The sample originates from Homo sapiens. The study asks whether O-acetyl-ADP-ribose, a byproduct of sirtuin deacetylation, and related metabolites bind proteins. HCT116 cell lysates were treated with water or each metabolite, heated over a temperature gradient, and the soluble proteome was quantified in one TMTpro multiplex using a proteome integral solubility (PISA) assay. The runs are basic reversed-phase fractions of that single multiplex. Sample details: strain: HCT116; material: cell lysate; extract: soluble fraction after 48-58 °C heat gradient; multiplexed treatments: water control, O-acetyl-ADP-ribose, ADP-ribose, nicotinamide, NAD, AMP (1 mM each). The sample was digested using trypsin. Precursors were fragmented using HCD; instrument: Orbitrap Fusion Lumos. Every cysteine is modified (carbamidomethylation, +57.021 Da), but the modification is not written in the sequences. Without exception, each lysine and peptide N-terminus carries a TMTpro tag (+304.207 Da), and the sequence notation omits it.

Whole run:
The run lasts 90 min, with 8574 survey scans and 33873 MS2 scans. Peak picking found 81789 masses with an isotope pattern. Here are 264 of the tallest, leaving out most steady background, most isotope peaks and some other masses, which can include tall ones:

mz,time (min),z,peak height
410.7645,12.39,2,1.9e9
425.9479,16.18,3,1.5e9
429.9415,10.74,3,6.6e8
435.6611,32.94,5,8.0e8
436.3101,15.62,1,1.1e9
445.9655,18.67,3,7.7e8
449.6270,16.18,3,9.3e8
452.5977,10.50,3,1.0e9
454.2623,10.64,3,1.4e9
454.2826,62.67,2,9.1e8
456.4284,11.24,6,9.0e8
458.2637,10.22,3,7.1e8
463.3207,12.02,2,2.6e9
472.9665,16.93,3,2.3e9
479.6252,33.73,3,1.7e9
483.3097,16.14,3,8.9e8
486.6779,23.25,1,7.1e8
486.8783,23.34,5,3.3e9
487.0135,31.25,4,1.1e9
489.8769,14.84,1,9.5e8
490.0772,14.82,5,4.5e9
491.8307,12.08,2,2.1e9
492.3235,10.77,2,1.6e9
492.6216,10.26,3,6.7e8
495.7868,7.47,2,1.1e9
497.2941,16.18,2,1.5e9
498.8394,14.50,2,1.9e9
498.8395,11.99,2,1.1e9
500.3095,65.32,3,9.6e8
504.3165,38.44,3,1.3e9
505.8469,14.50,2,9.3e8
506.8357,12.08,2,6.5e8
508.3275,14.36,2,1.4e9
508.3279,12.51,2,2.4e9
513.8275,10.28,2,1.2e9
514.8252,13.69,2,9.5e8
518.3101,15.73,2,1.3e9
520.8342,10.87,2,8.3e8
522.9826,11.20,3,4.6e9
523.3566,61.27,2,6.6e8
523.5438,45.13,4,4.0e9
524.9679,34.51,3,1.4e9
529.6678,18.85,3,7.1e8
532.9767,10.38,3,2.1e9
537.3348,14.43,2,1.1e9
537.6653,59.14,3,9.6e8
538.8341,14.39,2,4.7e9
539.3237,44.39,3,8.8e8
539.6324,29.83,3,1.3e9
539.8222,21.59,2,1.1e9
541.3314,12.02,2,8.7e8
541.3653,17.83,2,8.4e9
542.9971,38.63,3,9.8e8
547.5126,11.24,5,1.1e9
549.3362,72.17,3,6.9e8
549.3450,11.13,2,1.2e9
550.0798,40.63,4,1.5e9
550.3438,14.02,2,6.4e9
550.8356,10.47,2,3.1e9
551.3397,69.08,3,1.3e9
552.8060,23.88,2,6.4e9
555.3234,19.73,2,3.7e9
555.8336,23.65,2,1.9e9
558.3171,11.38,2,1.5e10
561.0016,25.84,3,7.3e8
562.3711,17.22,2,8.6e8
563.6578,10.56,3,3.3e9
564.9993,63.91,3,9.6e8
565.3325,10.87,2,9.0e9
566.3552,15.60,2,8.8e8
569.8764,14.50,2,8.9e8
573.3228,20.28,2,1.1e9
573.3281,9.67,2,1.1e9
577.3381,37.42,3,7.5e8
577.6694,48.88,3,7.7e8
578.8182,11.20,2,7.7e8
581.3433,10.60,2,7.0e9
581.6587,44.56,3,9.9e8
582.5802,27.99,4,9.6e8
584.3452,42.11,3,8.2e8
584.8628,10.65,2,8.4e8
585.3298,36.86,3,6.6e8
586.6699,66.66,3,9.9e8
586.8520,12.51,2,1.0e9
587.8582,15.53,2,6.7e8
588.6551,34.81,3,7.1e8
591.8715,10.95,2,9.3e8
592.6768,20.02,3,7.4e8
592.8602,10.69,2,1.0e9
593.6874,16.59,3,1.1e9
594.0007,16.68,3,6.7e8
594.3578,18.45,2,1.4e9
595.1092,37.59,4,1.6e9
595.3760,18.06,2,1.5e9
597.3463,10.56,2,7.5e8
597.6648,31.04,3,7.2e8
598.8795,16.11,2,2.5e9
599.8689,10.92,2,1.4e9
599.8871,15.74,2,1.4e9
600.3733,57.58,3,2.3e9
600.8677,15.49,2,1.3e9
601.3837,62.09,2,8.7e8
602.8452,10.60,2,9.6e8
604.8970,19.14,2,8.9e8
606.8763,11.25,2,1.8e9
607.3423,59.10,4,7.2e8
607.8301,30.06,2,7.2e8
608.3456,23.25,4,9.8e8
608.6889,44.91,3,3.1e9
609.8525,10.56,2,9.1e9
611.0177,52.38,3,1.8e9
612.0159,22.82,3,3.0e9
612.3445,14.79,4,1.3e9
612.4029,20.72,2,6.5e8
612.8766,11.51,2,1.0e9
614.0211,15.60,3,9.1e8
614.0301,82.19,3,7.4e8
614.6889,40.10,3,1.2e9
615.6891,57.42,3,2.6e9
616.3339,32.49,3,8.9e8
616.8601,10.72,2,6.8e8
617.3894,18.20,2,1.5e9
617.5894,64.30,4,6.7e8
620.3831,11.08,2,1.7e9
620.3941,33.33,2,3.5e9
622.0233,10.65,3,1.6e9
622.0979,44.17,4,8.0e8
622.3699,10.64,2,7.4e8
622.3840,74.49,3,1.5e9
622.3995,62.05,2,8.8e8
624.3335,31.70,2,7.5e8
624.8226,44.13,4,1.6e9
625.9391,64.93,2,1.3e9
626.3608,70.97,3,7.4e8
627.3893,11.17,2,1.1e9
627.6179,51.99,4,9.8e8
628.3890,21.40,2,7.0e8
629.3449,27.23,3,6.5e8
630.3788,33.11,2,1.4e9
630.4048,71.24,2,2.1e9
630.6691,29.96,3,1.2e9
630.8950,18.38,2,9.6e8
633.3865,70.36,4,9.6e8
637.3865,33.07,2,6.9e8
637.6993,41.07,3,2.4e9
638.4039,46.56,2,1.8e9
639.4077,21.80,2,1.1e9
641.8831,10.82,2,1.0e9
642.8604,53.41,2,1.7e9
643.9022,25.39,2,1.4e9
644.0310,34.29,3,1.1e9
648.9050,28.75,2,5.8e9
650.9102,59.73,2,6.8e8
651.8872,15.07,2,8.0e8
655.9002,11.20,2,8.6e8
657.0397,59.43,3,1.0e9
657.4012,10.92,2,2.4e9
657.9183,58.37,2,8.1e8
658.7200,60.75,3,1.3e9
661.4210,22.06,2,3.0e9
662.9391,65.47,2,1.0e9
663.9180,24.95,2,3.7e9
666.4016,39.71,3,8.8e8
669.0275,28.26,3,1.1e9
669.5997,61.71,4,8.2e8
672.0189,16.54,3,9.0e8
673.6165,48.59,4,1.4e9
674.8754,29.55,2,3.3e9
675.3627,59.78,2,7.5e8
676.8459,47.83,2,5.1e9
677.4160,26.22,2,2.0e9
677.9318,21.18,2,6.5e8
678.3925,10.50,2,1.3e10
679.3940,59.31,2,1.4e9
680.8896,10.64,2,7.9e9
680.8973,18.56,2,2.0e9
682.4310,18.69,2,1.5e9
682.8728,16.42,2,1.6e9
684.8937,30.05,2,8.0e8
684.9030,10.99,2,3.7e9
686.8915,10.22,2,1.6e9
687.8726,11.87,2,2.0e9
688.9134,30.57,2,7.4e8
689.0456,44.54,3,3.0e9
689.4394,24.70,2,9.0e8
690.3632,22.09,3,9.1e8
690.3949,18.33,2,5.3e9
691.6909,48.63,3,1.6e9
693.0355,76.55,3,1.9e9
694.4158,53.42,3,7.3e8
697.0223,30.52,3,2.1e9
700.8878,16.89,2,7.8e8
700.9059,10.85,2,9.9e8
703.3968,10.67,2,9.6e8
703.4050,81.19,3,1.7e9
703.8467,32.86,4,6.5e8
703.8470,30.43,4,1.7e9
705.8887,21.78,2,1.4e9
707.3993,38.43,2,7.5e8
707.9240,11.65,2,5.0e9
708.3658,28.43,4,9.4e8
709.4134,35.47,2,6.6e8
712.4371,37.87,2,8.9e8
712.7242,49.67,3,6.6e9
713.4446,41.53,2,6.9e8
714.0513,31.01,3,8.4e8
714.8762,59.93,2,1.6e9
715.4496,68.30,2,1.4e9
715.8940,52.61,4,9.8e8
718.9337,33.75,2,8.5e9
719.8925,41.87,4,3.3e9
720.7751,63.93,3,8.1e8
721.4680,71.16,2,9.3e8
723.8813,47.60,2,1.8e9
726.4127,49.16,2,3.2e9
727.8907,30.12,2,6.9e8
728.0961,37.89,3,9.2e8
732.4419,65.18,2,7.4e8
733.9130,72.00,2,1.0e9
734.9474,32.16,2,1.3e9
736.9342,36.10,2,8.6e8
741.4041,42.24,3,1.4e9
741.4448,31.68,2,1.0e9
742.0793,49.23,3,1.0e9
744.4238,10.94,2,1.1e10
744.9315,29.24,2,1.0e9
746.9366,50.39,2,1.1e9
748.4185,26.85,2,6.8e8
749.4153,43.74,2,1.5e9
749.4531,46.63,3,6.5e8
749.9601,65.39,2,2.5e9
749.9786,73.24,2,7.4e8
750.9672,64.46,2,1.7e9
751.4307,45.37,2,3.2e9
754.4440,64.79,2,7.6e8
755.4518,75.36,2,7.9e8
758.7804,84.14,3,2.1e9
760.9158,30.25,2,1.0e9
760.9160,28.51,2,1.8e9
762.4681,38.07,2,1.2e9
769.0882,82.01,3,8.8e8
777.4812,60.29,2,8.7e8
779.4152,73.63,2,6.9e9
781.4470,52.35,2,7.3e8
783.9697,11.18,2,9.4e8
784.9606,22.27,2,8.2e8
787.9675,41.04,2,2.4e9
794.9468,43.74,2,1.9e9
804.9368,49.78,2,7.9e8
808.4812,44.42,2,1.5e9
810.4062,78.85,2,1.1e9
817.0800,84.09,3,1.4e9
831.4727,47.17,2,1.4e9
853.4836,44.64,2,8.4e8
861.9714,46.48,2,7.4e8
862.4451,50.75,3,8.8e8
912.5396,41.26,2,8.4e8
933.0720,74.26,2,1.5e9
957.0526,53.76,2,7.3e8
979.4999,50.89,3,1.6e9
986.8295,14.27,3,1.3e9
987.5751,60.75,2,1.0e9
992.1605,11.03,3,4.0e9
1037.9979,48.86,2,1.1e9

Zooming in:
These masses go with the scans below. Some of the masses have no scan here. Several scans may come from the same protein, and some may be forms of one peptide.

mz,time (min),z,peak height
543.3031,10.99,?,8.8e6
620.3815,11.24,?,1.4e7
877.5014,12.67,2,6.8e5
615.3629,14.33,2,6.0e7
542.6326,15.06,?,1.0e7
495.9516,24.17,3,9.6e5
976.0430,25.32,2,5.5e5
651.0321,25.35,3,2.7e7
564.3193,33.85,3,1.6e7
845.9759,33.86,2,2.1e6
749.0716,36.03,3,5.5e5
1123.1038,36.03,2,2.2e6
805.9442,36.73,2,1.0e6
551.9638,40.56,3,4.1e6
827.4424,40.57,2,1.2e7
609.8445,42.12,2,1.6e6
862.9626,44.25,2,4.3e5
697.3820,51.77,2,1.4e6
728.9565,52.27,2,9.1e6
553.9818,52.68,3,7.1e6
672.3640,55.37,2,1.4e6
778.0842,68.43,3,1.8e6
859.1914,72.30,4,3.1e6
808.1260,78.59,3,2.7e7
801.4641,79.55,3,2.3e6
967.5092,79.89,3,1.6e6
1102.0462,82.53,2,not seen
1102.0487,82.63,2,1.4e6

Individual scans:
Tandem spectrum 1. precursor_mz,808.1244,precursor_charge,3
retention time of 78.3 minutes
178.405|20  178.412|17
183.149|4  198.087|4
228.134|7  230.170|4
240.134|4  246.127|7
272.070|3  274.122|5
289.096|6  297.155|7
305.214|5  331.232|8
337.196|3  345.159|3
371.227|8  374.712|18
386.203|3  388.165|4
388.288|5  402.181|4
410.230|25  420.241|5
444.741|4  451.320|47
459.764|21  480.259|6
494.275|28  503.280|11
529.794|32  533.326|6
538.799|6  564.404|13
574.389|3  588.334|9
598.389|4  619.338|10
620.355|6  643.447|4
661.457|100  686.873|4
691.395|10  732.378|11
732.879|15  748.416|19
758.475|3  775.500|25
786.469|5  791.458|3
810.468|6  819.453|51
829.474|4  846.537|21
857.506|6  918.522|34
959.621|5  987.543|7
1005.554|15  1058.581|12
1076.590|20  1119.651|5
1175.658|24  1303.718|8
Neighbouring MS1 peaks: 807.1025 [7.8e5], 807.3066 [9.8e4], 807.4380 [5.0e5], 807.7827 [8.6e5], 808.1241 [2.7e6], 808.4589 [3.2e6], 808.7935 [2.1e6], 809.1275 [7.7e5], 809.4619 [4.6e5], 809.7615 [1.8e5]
Assigned peaks: y1 +K 451.32, y2 +I 564.40, y3 +P 661.46, y3²⁺ 331.23, y4 +N 775.50, y5 +A 846.54, y6 +I 959.62, y7 +C 1119.65, b1 +D 420.24, b2 +L 533.33, b3 +S 620.36, b4 +A 691.40, b5 +G 748.42, b6 +A 819.45, b7 +V 918.52, b8 +S 1005.55, b9 +A 1076.59, b10 +V 1175.66, b11 +Q 1303.72, y3-H2O 643.45, y4-NH3 758.48, y13-NH3²⁺ 829.47, b8-H2O 987.54, b9-H2O 1058.58, a6 791.46, internal VQ 228.13, internal CI-CO 246.13, internal CI 274.12, internal QC 289.10, internal CIA 345.16, internal SAVQ 386.20, internal VQC 388.17, internal QCI 402.18, tag ion 305.21
Match: DLSAGAVSAVQCIANPIK
Chance of being right: 0.99
From: Isoaspartyl peptidase/L-asparaginase (ASRGL1, Q7L266)

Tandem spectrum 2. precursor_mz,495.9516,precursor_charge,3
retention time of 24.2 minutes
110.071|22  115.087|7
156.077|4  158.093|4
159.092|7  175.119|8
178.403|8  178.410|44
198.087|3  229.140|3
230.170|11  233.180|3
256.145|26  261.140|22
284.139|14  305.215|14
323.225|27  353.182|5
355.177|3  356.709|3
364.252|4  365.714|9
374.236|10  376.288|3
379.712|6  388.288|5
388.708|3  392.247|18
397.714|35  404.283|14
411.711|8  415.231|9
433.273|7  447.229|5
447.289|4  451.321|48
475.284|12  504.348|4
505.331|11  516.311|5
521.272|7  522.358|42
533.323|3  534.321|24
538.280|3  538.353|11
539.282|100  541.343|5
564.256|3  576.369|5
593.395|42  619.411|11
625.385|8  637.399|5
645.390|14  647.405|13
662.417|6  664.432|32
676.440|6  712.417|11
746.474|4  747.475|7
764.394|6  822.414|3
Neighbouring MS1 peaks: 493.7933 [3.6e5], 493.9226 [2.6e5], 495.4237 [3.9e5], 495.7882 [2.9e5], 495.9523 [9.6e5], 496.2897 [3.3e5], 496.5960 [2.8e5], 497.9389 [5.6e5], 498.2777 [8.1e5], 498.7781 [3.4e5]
Assigned peaks: y1 +K 451.32, y2 +A 522.36, y3 +A 593.40, y4 +A 664.43, b1 +S 392.25, b2 +M(ox) 539.28, b4 +PW 822.41, y2-H2O 504.35, y2-NH3 505.33, y3-NH3 576.37, y4-NH3 647.41, b2-CH4SO 475.28, b2-H2O 521.27, a1 364.25, internal PW-CO 256.15, internal PW 284.14, internal PWA 355.18, Imm-W 159.09, tag ion 305.22
Match: SM(ox)PWAAAK
Chance of being right: 0.99
From: Isoaspartyl peptidase/L-asparaginase (ASRGL1, Q7L266)

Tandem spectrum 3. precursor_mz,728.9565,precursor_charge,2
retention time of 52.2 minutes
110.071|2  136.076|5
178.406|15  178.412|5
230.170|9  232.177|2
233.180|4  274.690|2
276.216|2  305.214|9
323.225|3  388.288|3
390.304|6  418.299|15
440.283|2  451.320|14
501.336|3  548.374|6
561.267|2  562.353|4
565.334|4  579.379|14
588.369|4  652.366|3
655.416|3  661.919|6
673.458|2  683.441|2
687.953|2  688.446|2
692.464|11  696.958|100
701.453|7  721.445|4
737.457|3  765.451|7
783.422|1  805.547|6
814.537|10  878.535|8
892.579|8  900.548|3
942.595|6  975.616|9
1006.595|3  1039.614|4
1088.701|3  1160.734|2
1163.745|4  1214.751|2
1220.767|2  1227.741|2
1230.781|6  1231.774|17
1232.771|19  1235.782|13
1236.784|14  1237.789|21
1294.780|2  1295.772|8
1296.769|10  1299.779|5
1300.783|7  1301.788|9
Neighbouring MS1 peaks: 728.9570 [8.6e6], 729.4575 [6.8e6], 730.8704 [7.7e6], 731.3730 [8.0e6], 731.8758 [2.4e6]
Assigned peaks: y1 +K 451.32, y2 +Q 579.38, y3 +I 692.46, y4 +L 805.55, y5 +S 892.58, y6 +M(ox) 1039.61, b1 +L 418.30, b2 +M(ox) 565.33, b3 +S 652.37, b4 +L 765.45, b5 +I 878.54, b6 +Q 1006.60, y2-NH3 562.35, y6-CH4SO 975.62, b2-CH4SO 501.34, b3-CH4SO 588.37, b4-CH4SO 701.45, b5-CH4SO 814.54, b6-CH4SO 942.60, a1 390.30, a4 737.46, precursor-CH4SO²⁺ 696.96, tag ion 305.21
Match: LM(ox)SLIQK
Chance of being right: 0.99
From: Xaa-Pro aminopeptidase 3 (XPNPEP3, Q9NQH7)

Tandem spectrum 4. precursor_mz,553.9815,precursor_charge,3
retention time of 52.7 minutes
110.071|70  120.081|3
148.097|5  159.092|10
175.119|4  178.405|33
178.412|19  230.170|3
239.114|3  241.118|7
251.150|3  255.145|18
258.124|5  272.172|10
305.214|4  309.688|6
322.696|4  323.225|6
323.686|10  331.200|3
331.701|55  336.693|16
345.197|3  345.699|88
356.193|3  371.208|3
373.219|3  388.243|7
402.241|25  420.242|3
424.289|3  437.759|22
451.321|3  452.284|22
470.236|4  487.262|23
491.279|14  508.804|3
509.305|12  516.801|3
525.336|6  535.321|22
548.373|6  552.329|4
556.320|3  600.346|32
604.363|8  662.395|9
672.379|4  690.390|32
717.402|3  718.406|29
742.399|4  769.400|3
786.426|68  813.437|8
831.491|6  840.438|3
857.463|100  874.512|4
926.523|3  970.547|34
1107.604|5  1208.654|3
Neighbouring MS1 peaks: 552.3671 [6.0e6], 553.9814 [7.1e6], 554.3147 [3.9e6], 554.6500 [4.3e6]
Assigned peaks: y1 +R 175.12, y2 +P 272.17, y3 +T 373.22, y4 +N 487.26, y5 +I 600.35, y6 +W 786.43, y7 +A 857.46, y8 +L 970.55, y9 +H 1107.60, y10 +T 1208.65, b1 +F 452.28, b3 +TH 690.39, b3²⁺ 345.70, b4²⁺ +L 402.24, b5 +A 874.51, b5²⁺ 437.76, y2-NH3 255.15, y3-NH3 356.19, y4-NH3 470.24, y6-NH3 769.40, y7-NH3 840.44, b2-H2O 535.32, b3-H2O 672.38, b3-H2O²⁺ 336.69, a1 424.29, a2 525.34, a3 662.40, internal TH 239.11, internal HL 251.15, internal AW 258.12, internal LAW 371.21, Imm-H 110.07, Imm-F 120.08, Imm-W 159.09, tag ion 305.21
Match: FTHLAWINTPR
Chance of being right: 0.99
From: Peroxiredoxin-2 (PRDX2, P32119) (or a close relative)

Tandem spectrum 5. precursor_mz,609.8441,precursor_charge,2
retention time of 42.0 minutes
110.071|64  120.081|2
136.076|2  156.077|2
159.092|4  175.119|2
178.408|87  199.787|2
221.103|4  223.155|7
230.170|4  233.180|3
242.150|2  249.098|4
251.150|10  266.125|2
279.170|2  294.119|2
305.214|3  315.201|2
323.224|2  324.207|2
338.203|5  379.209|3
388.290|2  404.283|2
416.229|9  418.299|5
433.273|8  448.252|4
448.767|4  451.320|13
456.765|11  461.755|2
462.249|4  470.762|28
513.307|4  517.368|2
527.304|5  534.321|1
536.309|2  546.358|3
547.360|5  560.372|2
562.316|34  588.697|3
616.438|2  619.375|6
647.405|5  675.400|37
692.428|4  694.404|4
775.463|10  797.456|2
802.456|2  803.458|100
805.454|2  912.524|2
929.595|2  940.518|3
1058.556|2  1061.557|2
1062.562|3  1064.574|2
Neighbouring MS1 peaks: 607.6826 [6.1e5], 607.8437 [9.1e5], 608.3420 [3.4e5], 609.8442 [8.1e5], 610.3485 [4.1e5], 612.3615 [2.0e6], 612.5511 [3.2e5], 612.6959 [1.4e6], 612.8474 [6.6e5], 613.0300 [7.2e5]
Assigned peaks: y2 +LF 279.17, y3 +H 416.23, b1 +Q 433.27, b2 +E 562.32, b3 +I 675.40, b4 +Q 803.46, b5 +H 940.52, b5²⁺ 470.76, b6²⁺ +L 527.30, b5-H2O²⁺ 461.76, b5-NH3²⁺ 462.25, a2 534.32, a3 647.41, a4 775.46, a5 912.52, internal HL-CO 223.16, internal IQ 242.15, internal HL 251.15, internal QH 266.13, internal IQH 379.21, Imm-H 110.07, Imm-F 120.08, tag ion 305.21
Match: QEIQHLF
Chance of being right: 0.95
From: Dolichyl-diphosphooligosaccharide--protein glycosyltransferase subunit 2 (RPN2, P04844)

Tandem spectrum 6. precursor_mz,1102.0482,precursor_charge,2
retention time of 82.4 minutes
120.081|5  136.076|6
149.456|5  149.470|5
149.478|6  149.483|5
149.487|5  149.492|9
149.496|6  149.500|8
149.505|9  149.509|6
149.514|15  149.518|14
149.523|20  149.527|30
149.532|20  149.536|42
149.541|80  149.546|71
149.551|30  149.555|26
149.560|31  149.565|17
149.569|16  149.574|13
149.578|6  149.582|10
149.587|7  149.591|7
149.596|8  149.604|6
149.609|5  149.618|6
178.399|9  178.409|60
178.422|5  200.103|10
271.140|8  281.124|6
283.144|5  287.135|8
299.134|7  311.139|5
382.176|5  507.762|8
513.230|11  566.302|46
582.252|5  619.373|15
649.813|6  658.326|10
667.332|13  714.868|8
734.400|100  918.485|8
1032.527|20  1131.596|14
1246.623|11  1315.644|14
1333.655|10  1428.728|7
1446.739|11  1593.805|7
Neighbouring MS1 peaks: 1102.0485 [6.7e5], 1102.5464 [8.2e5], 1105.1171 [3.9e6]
Assigned peaks: b3 +SNL 619.37, b4 +D 734.40, b6 +PS 918.49, b7 +N 1032.53, b8 +V 1131.60, b9 +D 1246.62, b10 +S 1333.66, b11 +L 1446.74, b12 +F 1593.81, y3-H2O 287.14, b10-H2O 1315.64, b11-H2O 1428.73, internal AAQ 271.14, internal PSN-H2O 281.12, internal PSN 299.13, internal FYA 382.18, internal PSNVD 513.23, Imm-F 120.08, Imm-Y 136.08
Match: SNLDPSNVDSLFYAAQAS
Chance of being right: 0.99
From: Dolichyl-diphosphooligosaccharide--protein glycosyltransferase subunit 2 (RPN2, P04844)

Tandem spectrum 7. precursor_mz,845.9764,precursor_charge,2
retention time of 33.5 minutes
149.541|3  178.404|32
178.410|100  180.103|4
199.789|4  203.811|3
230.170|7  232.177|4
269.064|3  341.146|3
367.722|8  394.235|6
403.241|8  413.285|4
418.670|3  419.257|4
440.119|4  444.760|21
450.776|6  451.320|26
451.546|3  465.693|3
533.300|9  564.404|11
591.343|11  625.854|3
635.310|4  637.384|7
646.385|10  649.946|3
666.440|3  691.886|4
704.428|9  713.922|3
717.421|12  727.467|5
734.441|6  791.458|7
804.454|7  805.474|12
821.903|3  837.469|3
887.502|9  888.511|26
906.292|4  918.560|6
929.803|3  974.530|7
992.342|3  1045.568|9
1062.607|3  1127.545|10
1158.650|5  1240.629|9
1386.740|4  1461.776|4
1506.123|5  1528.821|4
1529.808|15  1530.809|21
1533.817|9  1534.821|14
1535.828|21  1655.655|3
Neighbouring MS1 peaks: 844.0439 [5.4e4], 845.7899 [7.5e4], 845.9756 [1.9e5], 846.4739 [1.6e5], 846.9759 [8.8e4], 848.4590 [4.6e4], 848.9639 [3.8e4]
Assigned peaks: y1 +K 451.32, y2 +L 564.40, y3 +Y 727.47, y4 +C 887.50, y5 +S 974.53, y6 +A 1045.57, y7 +L 1158.65, b1 +N 419.26, b2 +N 533.30, b3 +L 646.39, b4 +A 717.42, b5 +S 804.45, b7 +CY 1127.55, b8 +L 1240.63, precursor-NH3²⁺ 837.47
Match: NNLASCYLK
Chance of being right: 0.99
From: Kinesin light chain 1 (KLC1, Q07866) (or a close relative)

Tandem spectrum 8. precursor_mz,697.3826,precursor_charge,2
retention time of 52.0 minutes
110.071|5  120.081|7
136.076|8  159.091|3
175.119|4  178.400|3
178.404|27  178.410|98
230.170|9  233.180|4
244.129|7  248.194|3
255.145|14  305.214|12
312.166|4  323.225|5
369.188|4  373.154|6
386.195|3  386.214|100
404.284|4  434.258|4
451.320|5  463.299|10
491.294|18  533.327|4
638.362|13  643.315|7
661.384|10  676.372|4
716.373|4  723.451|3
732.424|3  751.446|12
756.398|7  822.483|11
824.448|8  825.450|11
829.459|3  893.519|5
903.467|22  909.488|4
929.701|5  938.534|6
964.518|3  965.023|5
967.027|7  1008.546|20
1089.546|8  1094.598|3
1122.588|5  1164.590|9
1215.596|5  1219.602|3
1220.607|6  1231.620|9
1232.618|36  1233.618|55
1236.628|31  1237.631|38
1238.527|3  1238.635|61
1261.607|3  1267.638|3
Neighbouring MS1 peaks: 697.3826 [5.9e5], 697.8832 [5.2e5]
Assigned peaks: y1 +R 175.12, y4 +GGP 386.21, y7 +AAD 643.32, y8 +I 756.40, y9 +F 903.47, b1 +W 491.29, b2 +F 638.36, b3 +I 751.45, b4 +A 822.48, b5 +A 893.52, b6 +D 1008.55, b8 +GG 1122.59, y2-NH3 255.15, y3-NH3 312.17, y4-NH3 369.19, a1 463.30, a3 723.45, a8 1094.60, Imm-F 120.08, Imm-W 159.09, tag ion 305.21
Match: WFIAADGGPR
Chance of being right: 0.99
From: Sarcoplasmic/endoplasmic reticulum calcium ATPase 2 (ATP2A2, P16615)

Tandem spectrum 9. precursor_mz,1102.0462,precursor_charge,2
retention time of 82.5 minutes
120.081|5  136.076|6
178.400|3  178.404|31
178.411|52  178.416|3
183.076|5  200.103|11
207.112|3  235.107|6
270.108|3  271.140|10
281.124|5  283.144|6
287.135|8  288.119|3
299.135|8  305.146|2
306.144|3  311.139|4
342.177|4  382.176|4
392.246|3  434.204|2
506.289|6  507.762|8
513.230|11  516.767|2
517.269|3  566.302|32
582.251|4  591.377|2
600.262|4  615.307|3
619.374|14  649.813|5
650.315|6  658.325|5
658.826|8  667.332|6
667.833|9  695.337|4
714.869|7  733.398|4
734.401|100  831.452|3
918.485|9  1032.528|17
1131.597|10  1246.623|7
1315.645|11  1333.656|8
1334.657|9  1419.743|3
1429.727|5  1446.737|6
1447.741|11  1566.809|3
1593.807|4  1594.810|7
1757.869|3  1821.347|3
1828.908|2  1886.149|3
The same precursor as scan 6 and at about the same time. Recurring here: scan 6's b4, b6, b7, b8, b9, b10, b11 and b12.
Assigned peaks: y3 +QAS 305.15, b1 +S 392.25, b2 +N 506.29, b3 +L 619.37, b4 +D 734.40, b5 +P 831.45, b6 +S 918.49, b7 +N 1032.53, b8 +V 1131.60, b9 +D 1246.62, b10 +S 1333.66, b11 +L 1446.74, b12 +F 1593.81, y3-H2O 287.14, y3-NH3 288.12, b10-H2O 1315.65, a3 591.38, internal AQ 200.10, internal YA-CO 207.11, internal YA 235.11, internal AAQ 271.14, internal PSN-H2O 281.12, internal FY-CO 283.14, internal PSN 299.14, internal YAA 306.14, internal FY 311.14, internal AAQA 342.18, internal FYA 382.18, internal YAAQ 434.20, internal PSNVD 513.23, internal PSNVDS 600.26, Imm-F 120.08, Imm-Y 136.08, b10 iso1 1334.66, b12 iso1 1594.81
Match: SNLDPSNVDSLFYAAQAS
Chance of being right: 0.99
From: Dolichyl-diphosphooligosaccharide--protein glycosyltransferase subunit 2 (RPN2, P04844)

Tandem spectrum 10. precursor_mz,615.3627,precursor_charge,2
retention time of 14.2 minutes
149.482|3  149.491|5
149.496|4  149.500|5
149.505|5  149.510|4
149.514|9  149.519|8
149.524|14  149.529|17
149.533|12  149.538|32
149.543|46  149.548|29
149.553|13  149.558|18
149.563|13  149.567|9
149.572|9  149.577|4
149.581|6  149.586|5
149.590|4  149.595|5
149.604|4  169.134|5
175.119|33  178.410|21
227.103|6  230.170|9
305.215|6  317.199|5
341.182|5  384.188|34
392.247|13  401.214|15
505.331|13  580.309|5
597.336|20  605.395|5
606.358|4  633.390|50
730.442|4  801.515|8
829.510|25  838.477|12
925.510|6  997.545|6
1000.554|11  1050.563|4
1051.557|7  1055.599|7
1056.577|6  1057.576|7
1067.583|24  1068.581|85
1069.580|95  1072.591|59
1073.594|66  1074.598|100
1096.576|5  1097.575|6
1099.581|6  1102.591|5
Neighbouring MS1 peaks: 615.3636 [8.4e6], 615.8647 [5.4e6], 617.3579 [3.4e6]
Assigned peaks: y1 +R 175.12, y3 +PE 401.21, y5 +PV 597.34, y7 +LQ 838.48, b1 +S 392.25, b2 +L 505.33, b3 +Q 633.39, b4 +P 730.44, b5 +V 829.51, b7 +PE 1055.60, y3-NH3 384.19, y5-NH3 580.31, a3 605.40, a5 801.52, precursor-H2O²⁺ 606.36, tag ion 305.22
Match: SLQPVPER
Chance of being right: 0.98
From: Xaa-Pro aminopeptidase 3 (XPNPEP3, Q9NQH7)

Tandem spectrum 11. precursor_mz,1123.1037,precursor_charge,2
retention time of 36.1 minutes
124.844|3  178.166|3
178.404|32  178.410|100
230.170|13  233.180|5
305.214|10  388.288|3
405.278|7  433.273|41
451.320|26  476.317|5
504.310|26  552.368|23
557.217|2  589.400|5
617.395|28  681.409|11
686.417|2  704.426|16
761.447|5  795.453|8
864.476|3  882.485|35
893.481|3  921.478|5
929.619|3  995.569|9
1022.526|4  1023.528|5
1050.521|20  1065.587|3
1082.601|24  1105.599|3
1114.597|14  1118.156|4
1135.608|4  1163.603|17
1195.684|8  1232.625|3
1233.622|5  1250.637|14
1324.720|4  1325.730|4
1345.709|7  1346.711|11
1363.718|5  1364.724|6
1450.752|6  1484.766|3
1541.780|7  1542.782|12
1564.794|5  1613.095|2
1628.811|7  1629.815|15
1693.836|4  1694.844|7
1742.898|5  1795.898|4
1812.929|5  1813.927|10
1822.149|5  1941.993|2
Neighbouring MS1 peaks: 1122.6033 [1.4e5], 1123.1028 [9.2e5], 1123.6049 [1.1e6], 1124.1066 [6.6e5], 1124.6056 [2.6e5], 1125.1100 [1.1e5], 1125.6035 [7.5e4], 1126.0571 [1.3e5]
Assigned peaks: y1 +K 451.32, y2 +T 552.37, y3 +E 681.41, y4 +N 795.45, y5 +S 882.49, y6 +I 995.57, y7 +S 1082.60, y8 +I 1195.68, y9 +E 1324.72, y10 +C 1484.77, y11 +G 1541.78, y12 +S 1628.81, y14 +AL 1812.93, b1 +Q 433.27, b2 +A 504.31, b3 +L 617.40, b4 +S 704.43, b5 +G 761.45, b6 +C 921.48, b7 +E 1050.52, b8 +I 1163.60, b9 +S 1250.64, b10 +I 1363.72, b11 +S 1450.75, b12 +N 1564.79, b13 +E 1693.84, y5-H2O 864.48, y14-NH3 1795.90, b4-H2O 686.42, b9-H2O 1232.63, b10-H2O 1345.71, a1 405.28, a2 476.32, a3 589.40, a6 893.48, a7 1022.53, a8 1135.61, precursor-NH3²⁺ 1114.60, tag ion 305.21, y9 iso1 1325.73, b10-H2O iso1 1346.71, b10 iso1 1364.72, y11 iso1 1542.78, b13 iso1 1694.84, y14 iso1 1813.93
Match: QALSGCEISISNETK
Chance of being right: 0.99
From: Dolichyl-diphosphooligosaccharide--protein glycosyltransferase subunit 2 (RPN2, P04844)

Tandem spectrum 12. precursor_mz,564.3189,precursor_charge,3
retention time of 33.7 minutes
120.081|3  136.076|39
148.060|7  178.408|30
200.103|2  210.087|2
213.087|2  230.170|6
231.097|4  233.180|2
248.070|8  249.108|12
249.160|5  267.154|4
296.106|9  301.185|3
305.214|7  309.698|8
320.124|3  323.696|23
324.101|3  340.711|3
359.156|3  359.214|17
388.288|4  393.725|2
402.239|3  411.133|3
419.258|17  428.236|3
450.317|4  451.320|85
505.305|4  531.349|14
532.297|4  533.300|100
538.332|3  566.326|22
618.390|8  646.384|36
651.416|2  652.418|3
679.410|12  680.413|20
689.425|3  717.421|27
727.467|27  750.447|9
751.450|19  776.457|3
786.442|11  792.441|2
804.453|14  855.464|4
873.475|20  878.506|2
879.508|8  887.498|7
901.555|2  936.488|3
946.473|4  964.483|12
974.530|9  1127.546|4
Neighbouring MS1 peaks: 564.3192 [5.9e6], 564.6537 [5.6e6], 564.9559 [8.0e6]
Same neutral mass as scan 7, in a different charge state and at about the same time. The peaks in common include that scan's b3, b4, b5, b7, y1, y3, y4 and y5.
Assigned peaks: y1 +K 451.32, y3 +YL 727.47, y4 +C 887.50, y5 +S 974.53, b1 +N 419.26, b2 +N 533.30, b3 +L 646.38, b4 +A 717.42, b5 +S 804.45, b6 +C 964.48, b7 +Y 1127.55, b5-H2O 786.44, b6-H2O 946.47, a2 505.31, a3 618.39, a4 689.43, a5 776.46, a6 936.49, internal SC 248.07, internal CY-CO 296.11, internal CY 324.10, internal SCY 411.13, Imm-Y 136.08, tag ion 305.21
Match: NNLASCYLK
Chance of being right: 0.99
From: Kinesin light chain 1 (KLC1, Q07866) (or a close relative)

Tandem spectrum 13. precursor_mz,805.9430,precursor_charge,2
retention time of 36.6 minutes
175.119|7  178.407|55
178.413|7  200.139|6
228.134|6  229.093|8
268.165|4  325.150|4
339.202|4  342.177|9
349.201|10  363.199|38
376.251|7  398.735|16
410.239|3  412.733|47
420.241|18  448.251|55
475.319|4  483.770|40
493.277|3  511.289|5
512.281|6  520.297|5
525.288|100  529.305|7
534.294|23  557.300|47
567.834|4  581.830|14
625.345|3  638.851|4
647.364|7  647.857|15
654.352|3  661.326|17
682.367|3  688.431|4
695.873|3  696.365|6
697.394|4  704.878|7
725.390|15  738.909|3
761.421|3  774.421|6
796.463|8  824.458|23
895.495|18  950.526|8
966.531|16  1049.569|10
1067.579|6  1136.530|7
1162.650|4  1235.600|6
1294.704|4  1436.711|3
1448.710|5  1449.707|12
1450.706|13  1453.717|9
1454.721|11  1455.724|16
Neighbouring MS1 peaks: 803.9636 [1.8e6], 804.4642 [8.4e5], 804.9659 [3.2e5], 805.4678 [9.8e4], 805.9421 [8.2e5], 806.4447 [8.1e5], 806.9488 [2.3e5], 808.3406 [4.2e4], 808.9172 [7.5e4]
Assigned peaks: b1 +D 420.24, b2 +H 557.30, b3 +P 654.35, b4 +A 725.39, b5 +V 824.46, b6 +A 895.50, b6²⁺ 448.25, b7 +A 966.53, b7²⁺ 483.77, b8 +T 1067.58, b8²⁺ 534.29, b10 +LN 1294.70, b10²⁺ 647.86, b11²⁺ +N 704.88, b12²⁺ +L 761.42, b8-H2O 1049.57, b8-H2O²⁺ 525.29, b9-H2O 1162.65, b9-H2O²⁺ 581.83, b10-H2O²⁺ 638.85, b11-H2O²⁺ 695.87, b11-NH3²⁺ 696.37, a2 529.31, a4 697.39, a5 796.46, internal LN-CO 200.14, internal LN 228.13, internal NN 229.09, internal PAV 268.17, internal PAVA 339.20, internal LNN 342.18, internal PAVAA 410.24, internal PAVAAT 511.29
Match: DHPAVAATLNNLA
Chance of being right: 0.99
From: Kinesin light chain 1 (KLC1, Q07866) (or a close relative)

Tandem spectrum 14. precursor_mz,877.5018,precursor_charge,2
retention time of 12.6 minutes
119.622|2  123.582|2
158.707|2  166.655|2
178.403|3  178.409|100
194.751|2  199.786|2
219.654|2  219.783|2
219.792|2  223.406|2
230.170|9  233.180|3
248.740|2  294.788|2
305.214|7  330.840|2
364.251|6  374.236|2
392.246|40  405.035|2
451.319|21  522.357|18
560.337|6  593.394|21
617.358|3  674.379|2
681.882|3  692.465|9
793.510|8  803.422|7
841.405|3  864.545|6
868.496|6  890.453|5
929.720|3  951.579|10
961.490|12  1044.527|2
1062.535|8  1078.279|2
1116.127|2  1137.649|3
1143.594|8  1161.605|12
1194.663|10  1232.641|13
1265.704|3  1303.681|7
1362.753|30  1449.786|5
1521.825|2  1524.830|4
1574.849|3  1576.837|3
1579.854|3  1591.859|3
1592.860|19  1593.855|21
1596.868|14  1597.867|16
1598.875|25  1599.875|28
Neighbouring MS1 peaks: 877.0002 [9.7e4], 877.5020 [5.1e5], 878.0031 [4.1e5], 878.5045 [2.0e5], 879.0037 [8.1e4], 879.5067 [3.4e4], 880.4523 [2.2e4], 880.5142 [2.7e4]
Assigned peaks: y1 +K 451.32, y2 +A 522.36, y3 +A 593.39, y4 +V 692.47, y5 +T 793.51, y6 +A 864.55, y7 +S 951.58, y9 +GE 1137.65, y10 +G 1194.66, y11 +A 1265.70, y12 +P 1362.75, y12²⁺ 681.88, b1 +S 392.25, b3 +PA 560.34, b4 +G 617.36, b5 +G 674.38, b6 +E 803.42, b7 +S 890.45, b8 +A 961.49, b9 +T 1062.54, b10 +V 1161.61, b11 +A 1232.64, b12 +A 1303.68, b9-H2O 1044.53, b10-H2O 1143.59, a1 364.25, precursor-H2O²⁺ 868.50, tag ion 305.21
Match: SPAGGESATVAAK
Chance of being right: 0.99
From: N-alpha-acetyltransferase 30 (NAA30, Q147X3)

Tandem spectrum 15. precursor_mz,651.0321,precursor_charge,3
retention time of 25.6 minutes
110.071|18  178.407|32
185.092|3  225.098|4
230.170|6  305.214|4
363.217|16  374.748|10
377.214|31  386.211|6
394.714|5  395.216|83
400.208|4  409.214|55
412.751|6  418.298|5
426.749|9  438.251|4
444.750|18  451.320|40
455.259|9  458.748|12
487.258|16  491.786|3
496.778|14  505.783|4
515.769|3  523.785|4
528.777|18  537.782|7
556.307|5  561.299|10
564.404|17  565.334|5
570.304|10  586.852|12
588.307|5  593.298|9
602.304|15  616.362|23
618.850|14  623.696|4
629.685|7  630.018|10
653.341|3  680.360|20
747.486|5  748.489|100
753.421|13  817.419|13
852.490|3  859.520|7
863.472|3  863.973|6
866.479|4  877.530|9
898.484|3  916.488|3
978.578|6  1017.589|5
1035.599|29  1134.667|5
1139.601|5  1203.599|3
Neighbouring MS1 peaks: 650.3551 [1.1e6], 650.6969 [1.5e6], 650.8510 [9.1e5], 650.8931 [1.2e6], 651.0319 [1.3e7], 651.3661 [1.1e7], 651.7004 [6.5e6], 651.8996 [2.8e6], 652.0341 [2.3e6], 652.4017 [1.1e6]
Assigned peaks: y1 +K 451.32, y2 +I 564.40, y4 +PS 748.49, y4²⁺ 374.75, y5 +E 877.53, y6 +T 978.58, y7 +G 1035.60, y8 +V 1134.67, b1 +L 418.30, b2 +M(ox) 565.33, b3 +D 680.36, b4 +H 817.42, b4²⁺ 409.21, b5 +V 916.49, b5²⁺ 458.75, b6²⁺ +G 487.26, b7²⁺ +T 537.78, b8 +E 1203.60, b8²⁺ 602.30, y5-H2O 859.52, y7-H2O 1017.59, b3-CH4SO 616.36, b4-CH4SO 753.42, b4-H2O²⁺ 400.21, b5-CH4SO 852.49, b5-H2O 898.48, b7-H2O²⁺ 528.78, b8-CH4SO 1139.60, b8-H2O²⁺ 593.30, internal PS 185.09, Imm-H 110.07, tag ion 305.21
Match: LM(ox)DHVGTEPSIK
Chance of being right: 0.99
From: Dolichyl-diphosphooligosaccharide--protein glycosyltransferase subunit 2 (RPN2, P04844)

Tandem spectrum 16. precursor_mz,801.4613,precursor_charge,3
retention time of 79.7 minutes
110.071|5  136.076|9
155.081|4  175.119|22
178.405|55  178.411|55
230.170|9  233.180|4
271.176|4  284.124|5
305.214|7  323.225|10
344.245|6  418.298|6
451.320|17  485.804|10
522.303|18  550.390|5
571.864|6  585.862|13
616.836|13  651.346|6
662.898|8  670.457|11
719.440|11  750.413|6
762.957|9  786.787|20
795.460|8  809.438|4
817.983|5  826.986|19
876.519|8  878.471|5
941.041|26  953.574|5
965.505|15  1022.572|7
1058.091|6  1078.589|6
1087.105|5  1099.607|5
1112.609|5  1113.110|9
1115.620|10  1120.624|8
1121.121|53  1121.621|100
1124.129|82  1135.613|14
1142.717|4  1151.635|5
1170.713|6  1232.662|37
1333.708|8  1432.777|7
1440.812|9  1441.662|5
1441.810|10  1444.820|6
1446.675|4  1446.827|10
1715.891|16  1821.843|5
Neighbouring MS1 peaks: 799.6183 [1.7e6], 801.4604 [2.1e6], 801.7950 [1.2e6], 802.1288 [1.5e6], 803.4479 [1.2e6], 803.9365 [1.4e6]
Assigned peaks: y1 +R 175.12, y4 +YAL 522.30, y5 +E 651.35, y6 +V 750.41, y7 +Q 878.47, y8 +S 965.51, y9 +L 1078.59, y10 +G 1135.61, y11 +P 1232.66, y11²⁺ 616.84, y12 +T 1333.71, y13 +V 1432.78, y16 +PGE 1715.89, b1 +L 418.30, b3²⁺ +LR 344.25, b6²⁺ +PGE 485.80, b8 +VT 1170.71, b8²⁺ 585.86, b10²⁺ +PG 662.90, b11²⁺ +L 719.44, b12²⁺ +S 762.96, b13²⁺ +Q 826.99, b14²⁺ +V 876.52, b15²⁺ +E 941.04, b16²⁺ +Y 1022.57, b17²⁺ +A 1058.09, y2-NH3 271.18, b3-NH3 670.46, b6-NH3 953.57, b13-H2O²⁺ 817.98, a8 1142.72, precursor-H2O³⁺ 795.46, internal PGE 284.12, Imm-Y 136.08, tag ion 305.21
Match: LLRPGEVTPGLSQVEYALR
Chance of being right: 0.99
From: Xaa-Pro aminopeptidase 3 (XPNPEP3, Q9NQH7)

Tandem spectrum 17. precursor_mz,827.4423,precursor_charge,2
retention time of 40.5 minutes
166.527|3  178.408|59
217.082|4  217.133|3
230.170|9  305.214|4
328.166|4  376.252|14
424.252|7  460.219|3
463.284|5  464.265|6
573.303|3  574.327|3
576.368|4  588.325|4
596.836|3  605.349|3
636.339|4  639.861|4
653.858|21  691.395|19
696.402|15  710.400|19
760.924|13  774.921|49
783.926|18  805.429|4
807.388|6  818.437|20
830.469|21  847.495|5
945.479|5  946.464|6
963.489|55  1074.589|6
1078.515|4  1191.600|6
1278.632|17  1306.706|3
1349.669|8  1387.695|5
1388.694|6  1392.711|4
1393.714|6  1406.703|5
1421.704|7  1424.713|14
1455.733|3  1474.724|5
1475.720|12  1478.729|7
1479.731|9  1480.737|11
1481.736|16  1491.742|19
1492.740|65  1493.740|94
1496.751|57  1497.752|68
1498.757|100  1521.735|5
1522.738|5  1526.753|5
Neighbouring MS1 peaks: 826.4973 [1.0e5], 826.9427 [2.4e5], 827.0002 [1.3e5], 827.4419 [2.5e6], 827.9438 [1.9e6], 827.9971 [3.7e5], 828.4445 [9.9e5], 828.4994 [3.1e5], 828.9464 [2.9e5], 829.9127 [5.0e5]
Assigned peaks: y7 807.39, y8 +R 963.49, y9 +D 1078.52, y10 +L 1191.60, y11 +S 1278.63, b1 +A 376.25, b2 +S 463.28, b3 +L 576.37, b4 +D 691.40, b5 +R 847.50, b8²⁺ +PFT 596.84, b9 +N 1306.71, b9²⁺ 653.86, b10²⁺ +L 710.40, b11²⁺ +E 774.92, y2-H2O 217.08, y8-H2O 945.48, y8-NH3 946.46, b5-NH3 830.47, b6-NH3²⁺ 464.27, b7-NH3 1074.59, b8-NH3²⁺ 588.33, precursor-H2O²⁺ 818.44, internal PFTN 460.22, internal PFTNL 573.30, tag ion 305.21
Match: ASLDRPFTNLES
Chance of being right: 0.99
From: Dolichyl-diphosphooligosaccharide--protein glycosyltransferase subunit 2 (RPN2, P04844)

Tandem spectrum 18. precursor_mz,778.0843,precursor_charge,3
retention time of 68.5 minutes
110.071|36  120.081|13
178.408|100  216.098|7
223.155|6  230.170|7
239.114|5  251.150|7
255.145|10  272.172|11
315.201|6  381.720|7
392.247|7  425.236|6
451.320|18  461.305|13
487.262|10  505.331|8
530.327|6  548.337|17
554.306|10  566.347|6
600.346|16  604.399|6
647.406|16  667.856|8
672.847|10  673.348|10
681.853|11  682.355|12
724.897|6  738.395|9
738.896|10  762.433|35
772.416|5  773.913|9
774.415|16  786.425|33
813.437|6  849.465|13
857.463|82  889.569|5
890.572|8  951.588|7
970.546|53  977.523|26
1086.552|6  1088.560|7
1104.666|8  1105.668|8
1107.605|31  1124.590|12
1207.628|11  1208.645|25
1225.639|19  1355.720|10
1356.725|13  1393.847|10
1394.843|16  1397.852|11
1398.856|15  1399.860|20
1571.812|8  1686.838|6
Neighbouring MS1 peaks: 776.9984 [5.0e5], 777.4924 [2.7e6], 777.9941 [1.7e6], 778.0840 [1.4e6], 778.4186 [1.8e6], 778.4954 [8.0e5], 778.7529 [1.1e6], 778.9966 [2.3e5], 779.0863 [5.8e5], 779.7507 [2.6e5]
Compared with scan 4, the neutral mass is about 672.31 Da heavier. Shared peaks include that scan's y2, y4, y5, y6, y7, y8, y9 and y10. Moved by the same mass, divided by the ion's charge: scan 4's b1 to 1124.59 (b8 here), b3²⁺ to 681.85 (b10²⁺ here), b4²⁺ to 738.40 (b11²⁺ here), b5²⁺ to 773.91 (b12²⁺ here).
Assigned peaks: y2 +PR 272.17, y4 +NT 487.26, y5 +I 600.35, y6 +W 786.43, y7 +A 857.46, y8 +L 970.55, y9 +H 1107.61, y9²⁺ 554.31, y10 +T 1208.65, y11 +F 1355.72, b2 +GV 461.31, b3 +S 548.34, b4 +V 647.41, b5 +D 762.43, b6 +S 849.47, b7 +Q 977.52, b8 +F 1124.59, b9 +T 1225.64, b10²⁺ +H 681.85, b11²⁺ +L 738.40, b12²⁺ +A 773.91, y2-NH3 255.15, b3-H2O 530.33, b9-H2O 1207.63, b10-H2O²⁺ 672.85, internal SQ 216.10, internal HL-CO 223.16, internal TH 239.11, internal HL 251.15, Imm-H 110.07, Imm-F 120.08, b10-H2O²⁺ iso1 673.35, b10²⁺ iso1 682.36, b11²⁺ iso1 738.90, b12²⁺ iso1 774.42, y11 iso1 1356.73
Match: GVSVDSQFTHLAWINTPR
Chance of being right: 0.99
From: Peroxiredoxin-2 (PRDX2, P32119)

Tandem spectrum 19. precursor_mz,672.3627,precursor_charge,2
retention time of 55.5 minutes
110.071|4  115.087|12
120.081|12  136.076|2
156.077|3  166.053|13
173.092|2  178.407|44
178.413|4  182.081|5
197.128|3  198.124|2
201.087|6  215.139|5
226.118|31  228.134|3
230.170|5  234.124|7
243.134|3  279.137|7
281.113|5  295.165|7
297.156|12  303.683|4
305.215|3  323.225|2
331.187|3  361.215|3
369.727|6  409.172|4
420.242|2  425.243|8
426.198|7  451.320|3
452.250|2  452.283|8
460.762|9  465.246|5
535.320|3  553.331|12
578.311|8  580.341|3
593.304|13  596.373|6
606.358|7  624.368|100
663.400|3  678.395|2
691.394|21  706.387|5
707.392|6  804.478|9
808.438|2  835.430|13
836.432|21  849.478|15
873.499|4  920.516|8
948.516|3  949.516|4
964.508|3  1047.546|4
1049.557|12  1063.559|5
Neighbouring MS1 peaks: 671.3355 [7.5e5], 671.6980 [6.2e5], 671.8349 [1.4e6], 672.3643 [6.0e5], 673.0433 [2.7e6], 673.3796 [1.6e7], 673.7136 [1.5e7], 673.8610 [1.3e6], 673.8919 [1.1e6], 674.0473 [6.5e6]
Assigned peaks: y1 +Y 182.08, y2 +L 295.17, b1 +F 452.28, b2 +T 553.33, b3 +A 624.37, b5 +PQ 849.48, b6 +A 920.52, b7 +E 1049.56, b2-H2O 535.32, b3-H2O 606.36, a3 596.37, internal APQ 297.16, internal PQAE 426.20, Imm-F 120.08, Imm-Y 136.08, tag ion 305.22
Match: FTAPQAELY
Chance of being right: 0.99
From: Xaa-Pro aminopeptidase 3 (XPNPEP3, Q9NQH7)

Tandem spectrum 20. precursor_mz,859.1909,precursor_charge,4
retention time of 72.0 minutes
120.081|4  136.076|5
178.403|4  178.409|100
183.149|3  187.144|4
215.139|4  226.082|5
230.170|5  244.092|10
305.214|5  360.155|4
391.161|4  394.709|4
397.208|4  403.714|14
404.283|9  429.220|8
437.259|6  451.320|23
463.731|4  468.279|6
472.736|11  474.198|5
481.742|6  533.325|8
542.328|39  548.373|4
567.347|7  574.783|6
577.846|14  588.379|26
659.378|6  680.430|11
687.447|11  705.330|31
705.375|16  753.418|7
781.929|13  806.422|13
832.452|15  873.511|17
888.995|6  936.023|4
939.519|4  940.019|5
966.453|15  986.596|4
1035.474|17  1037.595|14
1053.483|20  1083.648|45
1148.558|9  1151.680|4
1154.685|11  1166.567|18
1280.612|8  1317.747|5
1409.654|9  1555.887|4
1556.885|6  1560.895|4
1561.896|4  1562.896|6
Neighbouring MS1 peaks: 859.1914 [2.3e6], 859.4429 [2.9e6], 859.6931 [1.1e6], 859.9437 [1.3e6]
Assigned peaks: y1 +K 451.32, y2 +H 588.38, y3 +V 687.45, y5 +GE 873.51, y5²⁺ 437.26, y6 +I 986.60, y7 +P 1083.65, y7²⁺ 542.33, y8 +A 1154.69, y8²⁺ 577.85, y9 +Y 1317.75, y9²⁺ 659.38, y11²⁺ +ST 753.42, y12²⁺ +G 781.93, y13²⁺ +T 832.45, y14²⁺ +I 889.00, y15²⁺ +T 939.52, b1 +V 404.28, b2 +E 533.33, b4 +GD 705.38, b5 +T 806.42, b6 +C 966.45, b7 +S 1053.48, b8 +L 1166.57, b9 +N 1280.61, b10 +E 1409.65, b7-H2O 1035.47, b8-H2O 1148.56, internal TI-CO 187.14, internal TI 215.14, internal NE-H2O 226.08, internal NE 244.09, internal NEF 391.16, internal PIGE 397.21, Imm-F 120.08, Imm-Y 136.08, tag ion 305.21, y15²⁺ iso1 940.02
Match: VEGDTCSLNEFTITGSTYAPIGEVHK
Chance of being right: 0.99
From: Sarcoplasmic/endoplasmic reticulum calcium ATPase 2 (ATP2A2, P16615)

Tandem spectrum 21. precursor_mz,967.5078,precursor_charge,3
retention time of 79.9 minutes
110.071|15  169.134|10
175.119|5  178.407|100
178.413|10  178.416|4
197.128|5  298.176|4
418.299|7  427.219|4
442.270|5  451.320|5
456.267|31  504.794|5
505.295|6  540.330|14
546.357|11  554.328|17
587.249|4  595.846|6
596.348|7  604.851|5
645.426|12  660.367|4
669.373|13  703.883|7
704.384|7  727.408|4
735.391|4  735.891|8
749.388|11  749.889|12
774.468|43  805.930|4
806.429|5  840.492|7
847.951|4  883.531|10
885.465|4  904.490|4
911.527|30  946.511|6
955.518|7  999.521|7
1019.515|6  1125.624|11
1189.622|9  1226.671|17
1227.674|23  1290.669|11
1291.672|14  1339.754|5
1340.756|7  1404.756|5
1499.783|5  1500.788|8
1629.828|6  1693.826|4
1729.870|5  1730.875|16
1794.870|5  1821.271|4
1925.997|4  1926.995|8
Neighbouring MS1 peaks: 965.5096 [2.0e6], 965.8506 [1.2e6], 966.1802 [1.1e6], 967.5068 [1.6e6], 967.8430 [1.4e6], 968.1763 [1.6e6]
Assigned peaks: y1 +R 175.12, y7 904.49, y8 +D 1019.52, y10 +GL 1189.62, y11 +T 1290.67, b1 +L 418.30, b2 +Q 546.36, b3 +V 645.43, b4 +E 774.47, b5 +H 911.53, b5²⁺ 456.27, b6²⁺ +P 504.79, b7²⁺ +V 554.33, b8²⁺ +T 604.85, b9²⁺ +E 669.37, b10²⁺ +C 749.39, b11²⁺ +I 805.93, y6-CH4SO 727.41, y7-CH4SO 840.49, y8-CH4SO 955.52, y10-CH4SO 1125.62, y11-CH4SO 1226.67, y12-CH4SO 1339.75, y13-CH4SO 1499.78, y15-CH4SO 1729.87, y17-CH4SO 1926.00, b8-H2O²⁺ 595.85, b9-H2O²⁺ 660.37, a5 883.53, internal PVT 298.18, internal PVTE 427.22, internal PVTEC 587.25, Imm-H 110.07, b6²⁺ iso1 505.30, b8-H2O²⁺ iso1 596.35, b10²⁺ iso1 749.89, b11²⁺ iso1 806.43, y11-CH4SO iso1 1227.67, y11 iso1 1291.67, y12-CH4SO iso1 1340.76, y13-CH4SO iso1 1500.79, y17-CH4SO iso1 1927.00
Match: LQVEHPVTECITGLDLVQEM(ox)IR
Chance of being right: 0.99
From: Propionyl-CoA carboxylase alpha chain, mitochondrial (PCCA, P05165)

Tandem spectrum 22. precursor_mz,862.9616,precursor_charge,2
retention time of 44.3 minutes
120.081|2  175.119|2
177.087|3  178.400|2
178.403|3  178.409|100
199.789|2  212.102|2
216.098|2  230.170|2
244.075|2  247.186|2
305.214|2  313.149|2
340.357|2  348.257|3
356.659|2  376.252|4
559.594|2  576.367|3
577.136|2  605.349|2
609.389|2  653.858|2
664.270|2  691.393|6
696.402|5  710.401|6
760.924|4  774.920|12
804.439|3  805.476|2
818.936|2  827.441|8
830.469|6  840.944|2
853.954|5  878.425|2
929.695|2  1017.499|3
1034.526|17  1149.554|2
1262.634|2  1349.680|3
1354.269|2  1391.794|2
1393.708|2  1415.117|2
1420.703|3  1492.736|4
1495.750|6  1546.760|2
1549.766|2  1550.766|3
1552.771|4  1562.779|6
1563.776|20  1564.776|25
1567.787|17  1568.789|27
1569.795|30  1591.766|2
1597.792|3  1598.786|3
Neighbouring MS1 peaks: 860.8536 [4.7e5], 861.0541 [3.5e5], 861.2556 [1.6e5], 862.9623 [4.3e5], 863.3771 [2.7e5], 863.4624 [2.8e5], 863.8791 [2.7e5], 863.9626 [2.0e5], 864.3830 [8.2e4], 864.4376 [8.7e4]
Against scan 17, this peptide measures about 71.04 Da heavier. Recurring here: that scan's b1, b3, b4, b9²⁺, b10²⁺ and b11²⁺. Moved by the same mass: that scan's y7 to 878.43 (y8 here), y8 to 1034.53 (y9 here), y9 to 1149.55 (y10 here), y10 to 1262.63 (y11 here), y11 to 1349.68 (y12 here).
Assigned peaks: y2 +SA 177.09, y8 878.43, y9 +R 1034.53, y10 +D 1149.55, y11 +L 1262.63, y12 +S 1349.68, b1 +A 376.25, b3 +SL 576.37, b4 +D 691.39, b9²⁺ 653.86, b10²⁺ +L 710.40, b11²⁺ +E 774.92, y9-NH3 1017.50, b5-NH3 830.47, a1 348.26, precursor-H2O²⁺ 853.95, Imm-F 120.08, tag ion 305.21
Match: ASLDRPFTNLESA
Chance of being right: 0.99
From: Dolichyl-diphosphooligosaccharide--protein glycosyltransferase subunit 2 (RPN2, P04844)

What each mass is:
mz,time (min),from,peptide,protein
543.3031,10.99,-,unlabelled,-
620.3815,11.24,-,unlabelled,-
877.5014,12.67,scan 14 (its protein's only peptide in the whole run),SPAGGESATVAAK,NAA30 (rests on one peptide)
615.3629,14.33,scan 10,SLQPVPER,XPNPEP3
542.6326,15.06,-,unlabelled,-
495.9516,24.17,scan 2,SM(ox)PWAAAK,ASRGL1
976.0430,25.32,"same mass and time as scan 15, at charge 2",LM(ox)DHVGTEPSIK,RPN2
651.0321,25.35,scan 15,LM(ox)DHVGTEPSIK,RPN2
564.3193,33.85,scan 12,NNLASCYLK,KLC1 (or a close relative)
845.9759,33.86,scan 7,NNLASCYLK,KLC1 (or a close relative)
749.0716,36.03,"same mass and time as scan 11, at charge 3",QALSGCEISISNETK,RPN2
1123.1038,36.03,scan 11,QALSGCEISISNETK,RPN2
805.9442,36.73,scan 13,DHPAVAATLNNLA,KLC1 (or a close relative)
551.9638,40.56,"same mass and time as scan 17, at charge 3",ASLDRPFTNLES,RPN2
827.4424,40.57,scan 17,ASLDRPFTNLES,RPN2
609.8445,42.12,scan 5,QEIQHLF,RPN2
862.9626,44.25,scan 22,ASLDRPFTNLESA,RPN2
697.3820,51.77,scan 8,WFIAADGGPR,ATP2A2
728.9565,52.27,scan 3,LM(ox)SLIQK,XPNPEP3
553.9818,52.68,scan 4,FTHLAWINTPR,PRDX2 (or a close relative)
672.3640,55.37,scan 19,FTAPQAELY,XPNPEP3
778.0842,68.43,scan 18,GVSVDSQFTHLAWINTPR,PRDX2
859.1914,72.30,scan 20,VEGDTCSLNEFTITGSTYAPIGEVHK,ATP2A2
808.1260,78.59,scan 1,DLSAGAVSAVQCIANPIK,ASRGL1
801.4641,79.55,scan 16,LLRPGEVTPGLSQVEYALR,XPNPEP3
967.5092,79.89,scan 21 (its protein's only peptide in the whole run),LQVEHPVTECITGLDLVQEM(ox)IR,PCCA (rests on one peptide)
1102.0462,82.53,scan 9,SNLDPSNVDSLFYAAQAS,RPN2
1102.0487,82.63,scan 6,SNLDPSNVDSLFYAAQAS,RPN2

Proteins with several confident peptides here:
- Scans 1 and 2: 2 peptides of Isoaspartyl peptidase/L-asparaginase (ASRGL1, Q7L266). These scans cover residues 86-103 and 282-289 of its 308 residues.
- Scans 3, 10, 16 and 19: 4 peptides of Xaa-Pro aminopeptidase 3 (XPNPEP3, Q9NQH7). These scans cover residues 32-39, 57-75, 79-85 and 353-361 of its 507 residues.
- Scans 4 and 18: 2 peptides of Peroxiredoxin-2 (PRDX2, P32119). These scans cover residues 74-91 of its 198 residues. 1 of the peptides could also come from a close relative.
- Scans 5, 6, 9, 11, 15, 17 and 22: 6 peptides of Dolichyl-diphosphooligosaccharide--protein glycosyltransferase subunit 2 (RPN2, P04844). These scans cover residues 39-51, 77-109, 218-229 and 524-530 of its 631 residues.
- Scans 7, 12 and 13: 2 peptides of Kinesin light chain 1 (KLC1, Q07866). These scans cover residues 292-304 and 385-393 of its 573 residues. Each could also come from a close relative.
- Scans 8 and 20: 2 peptides of Sarcoplasmic/endoplasmic reticulum calcium ATPase 2 (ATP2A2, P16615). These scans cover residues 372-397 and 854-863 of its 1042 residues.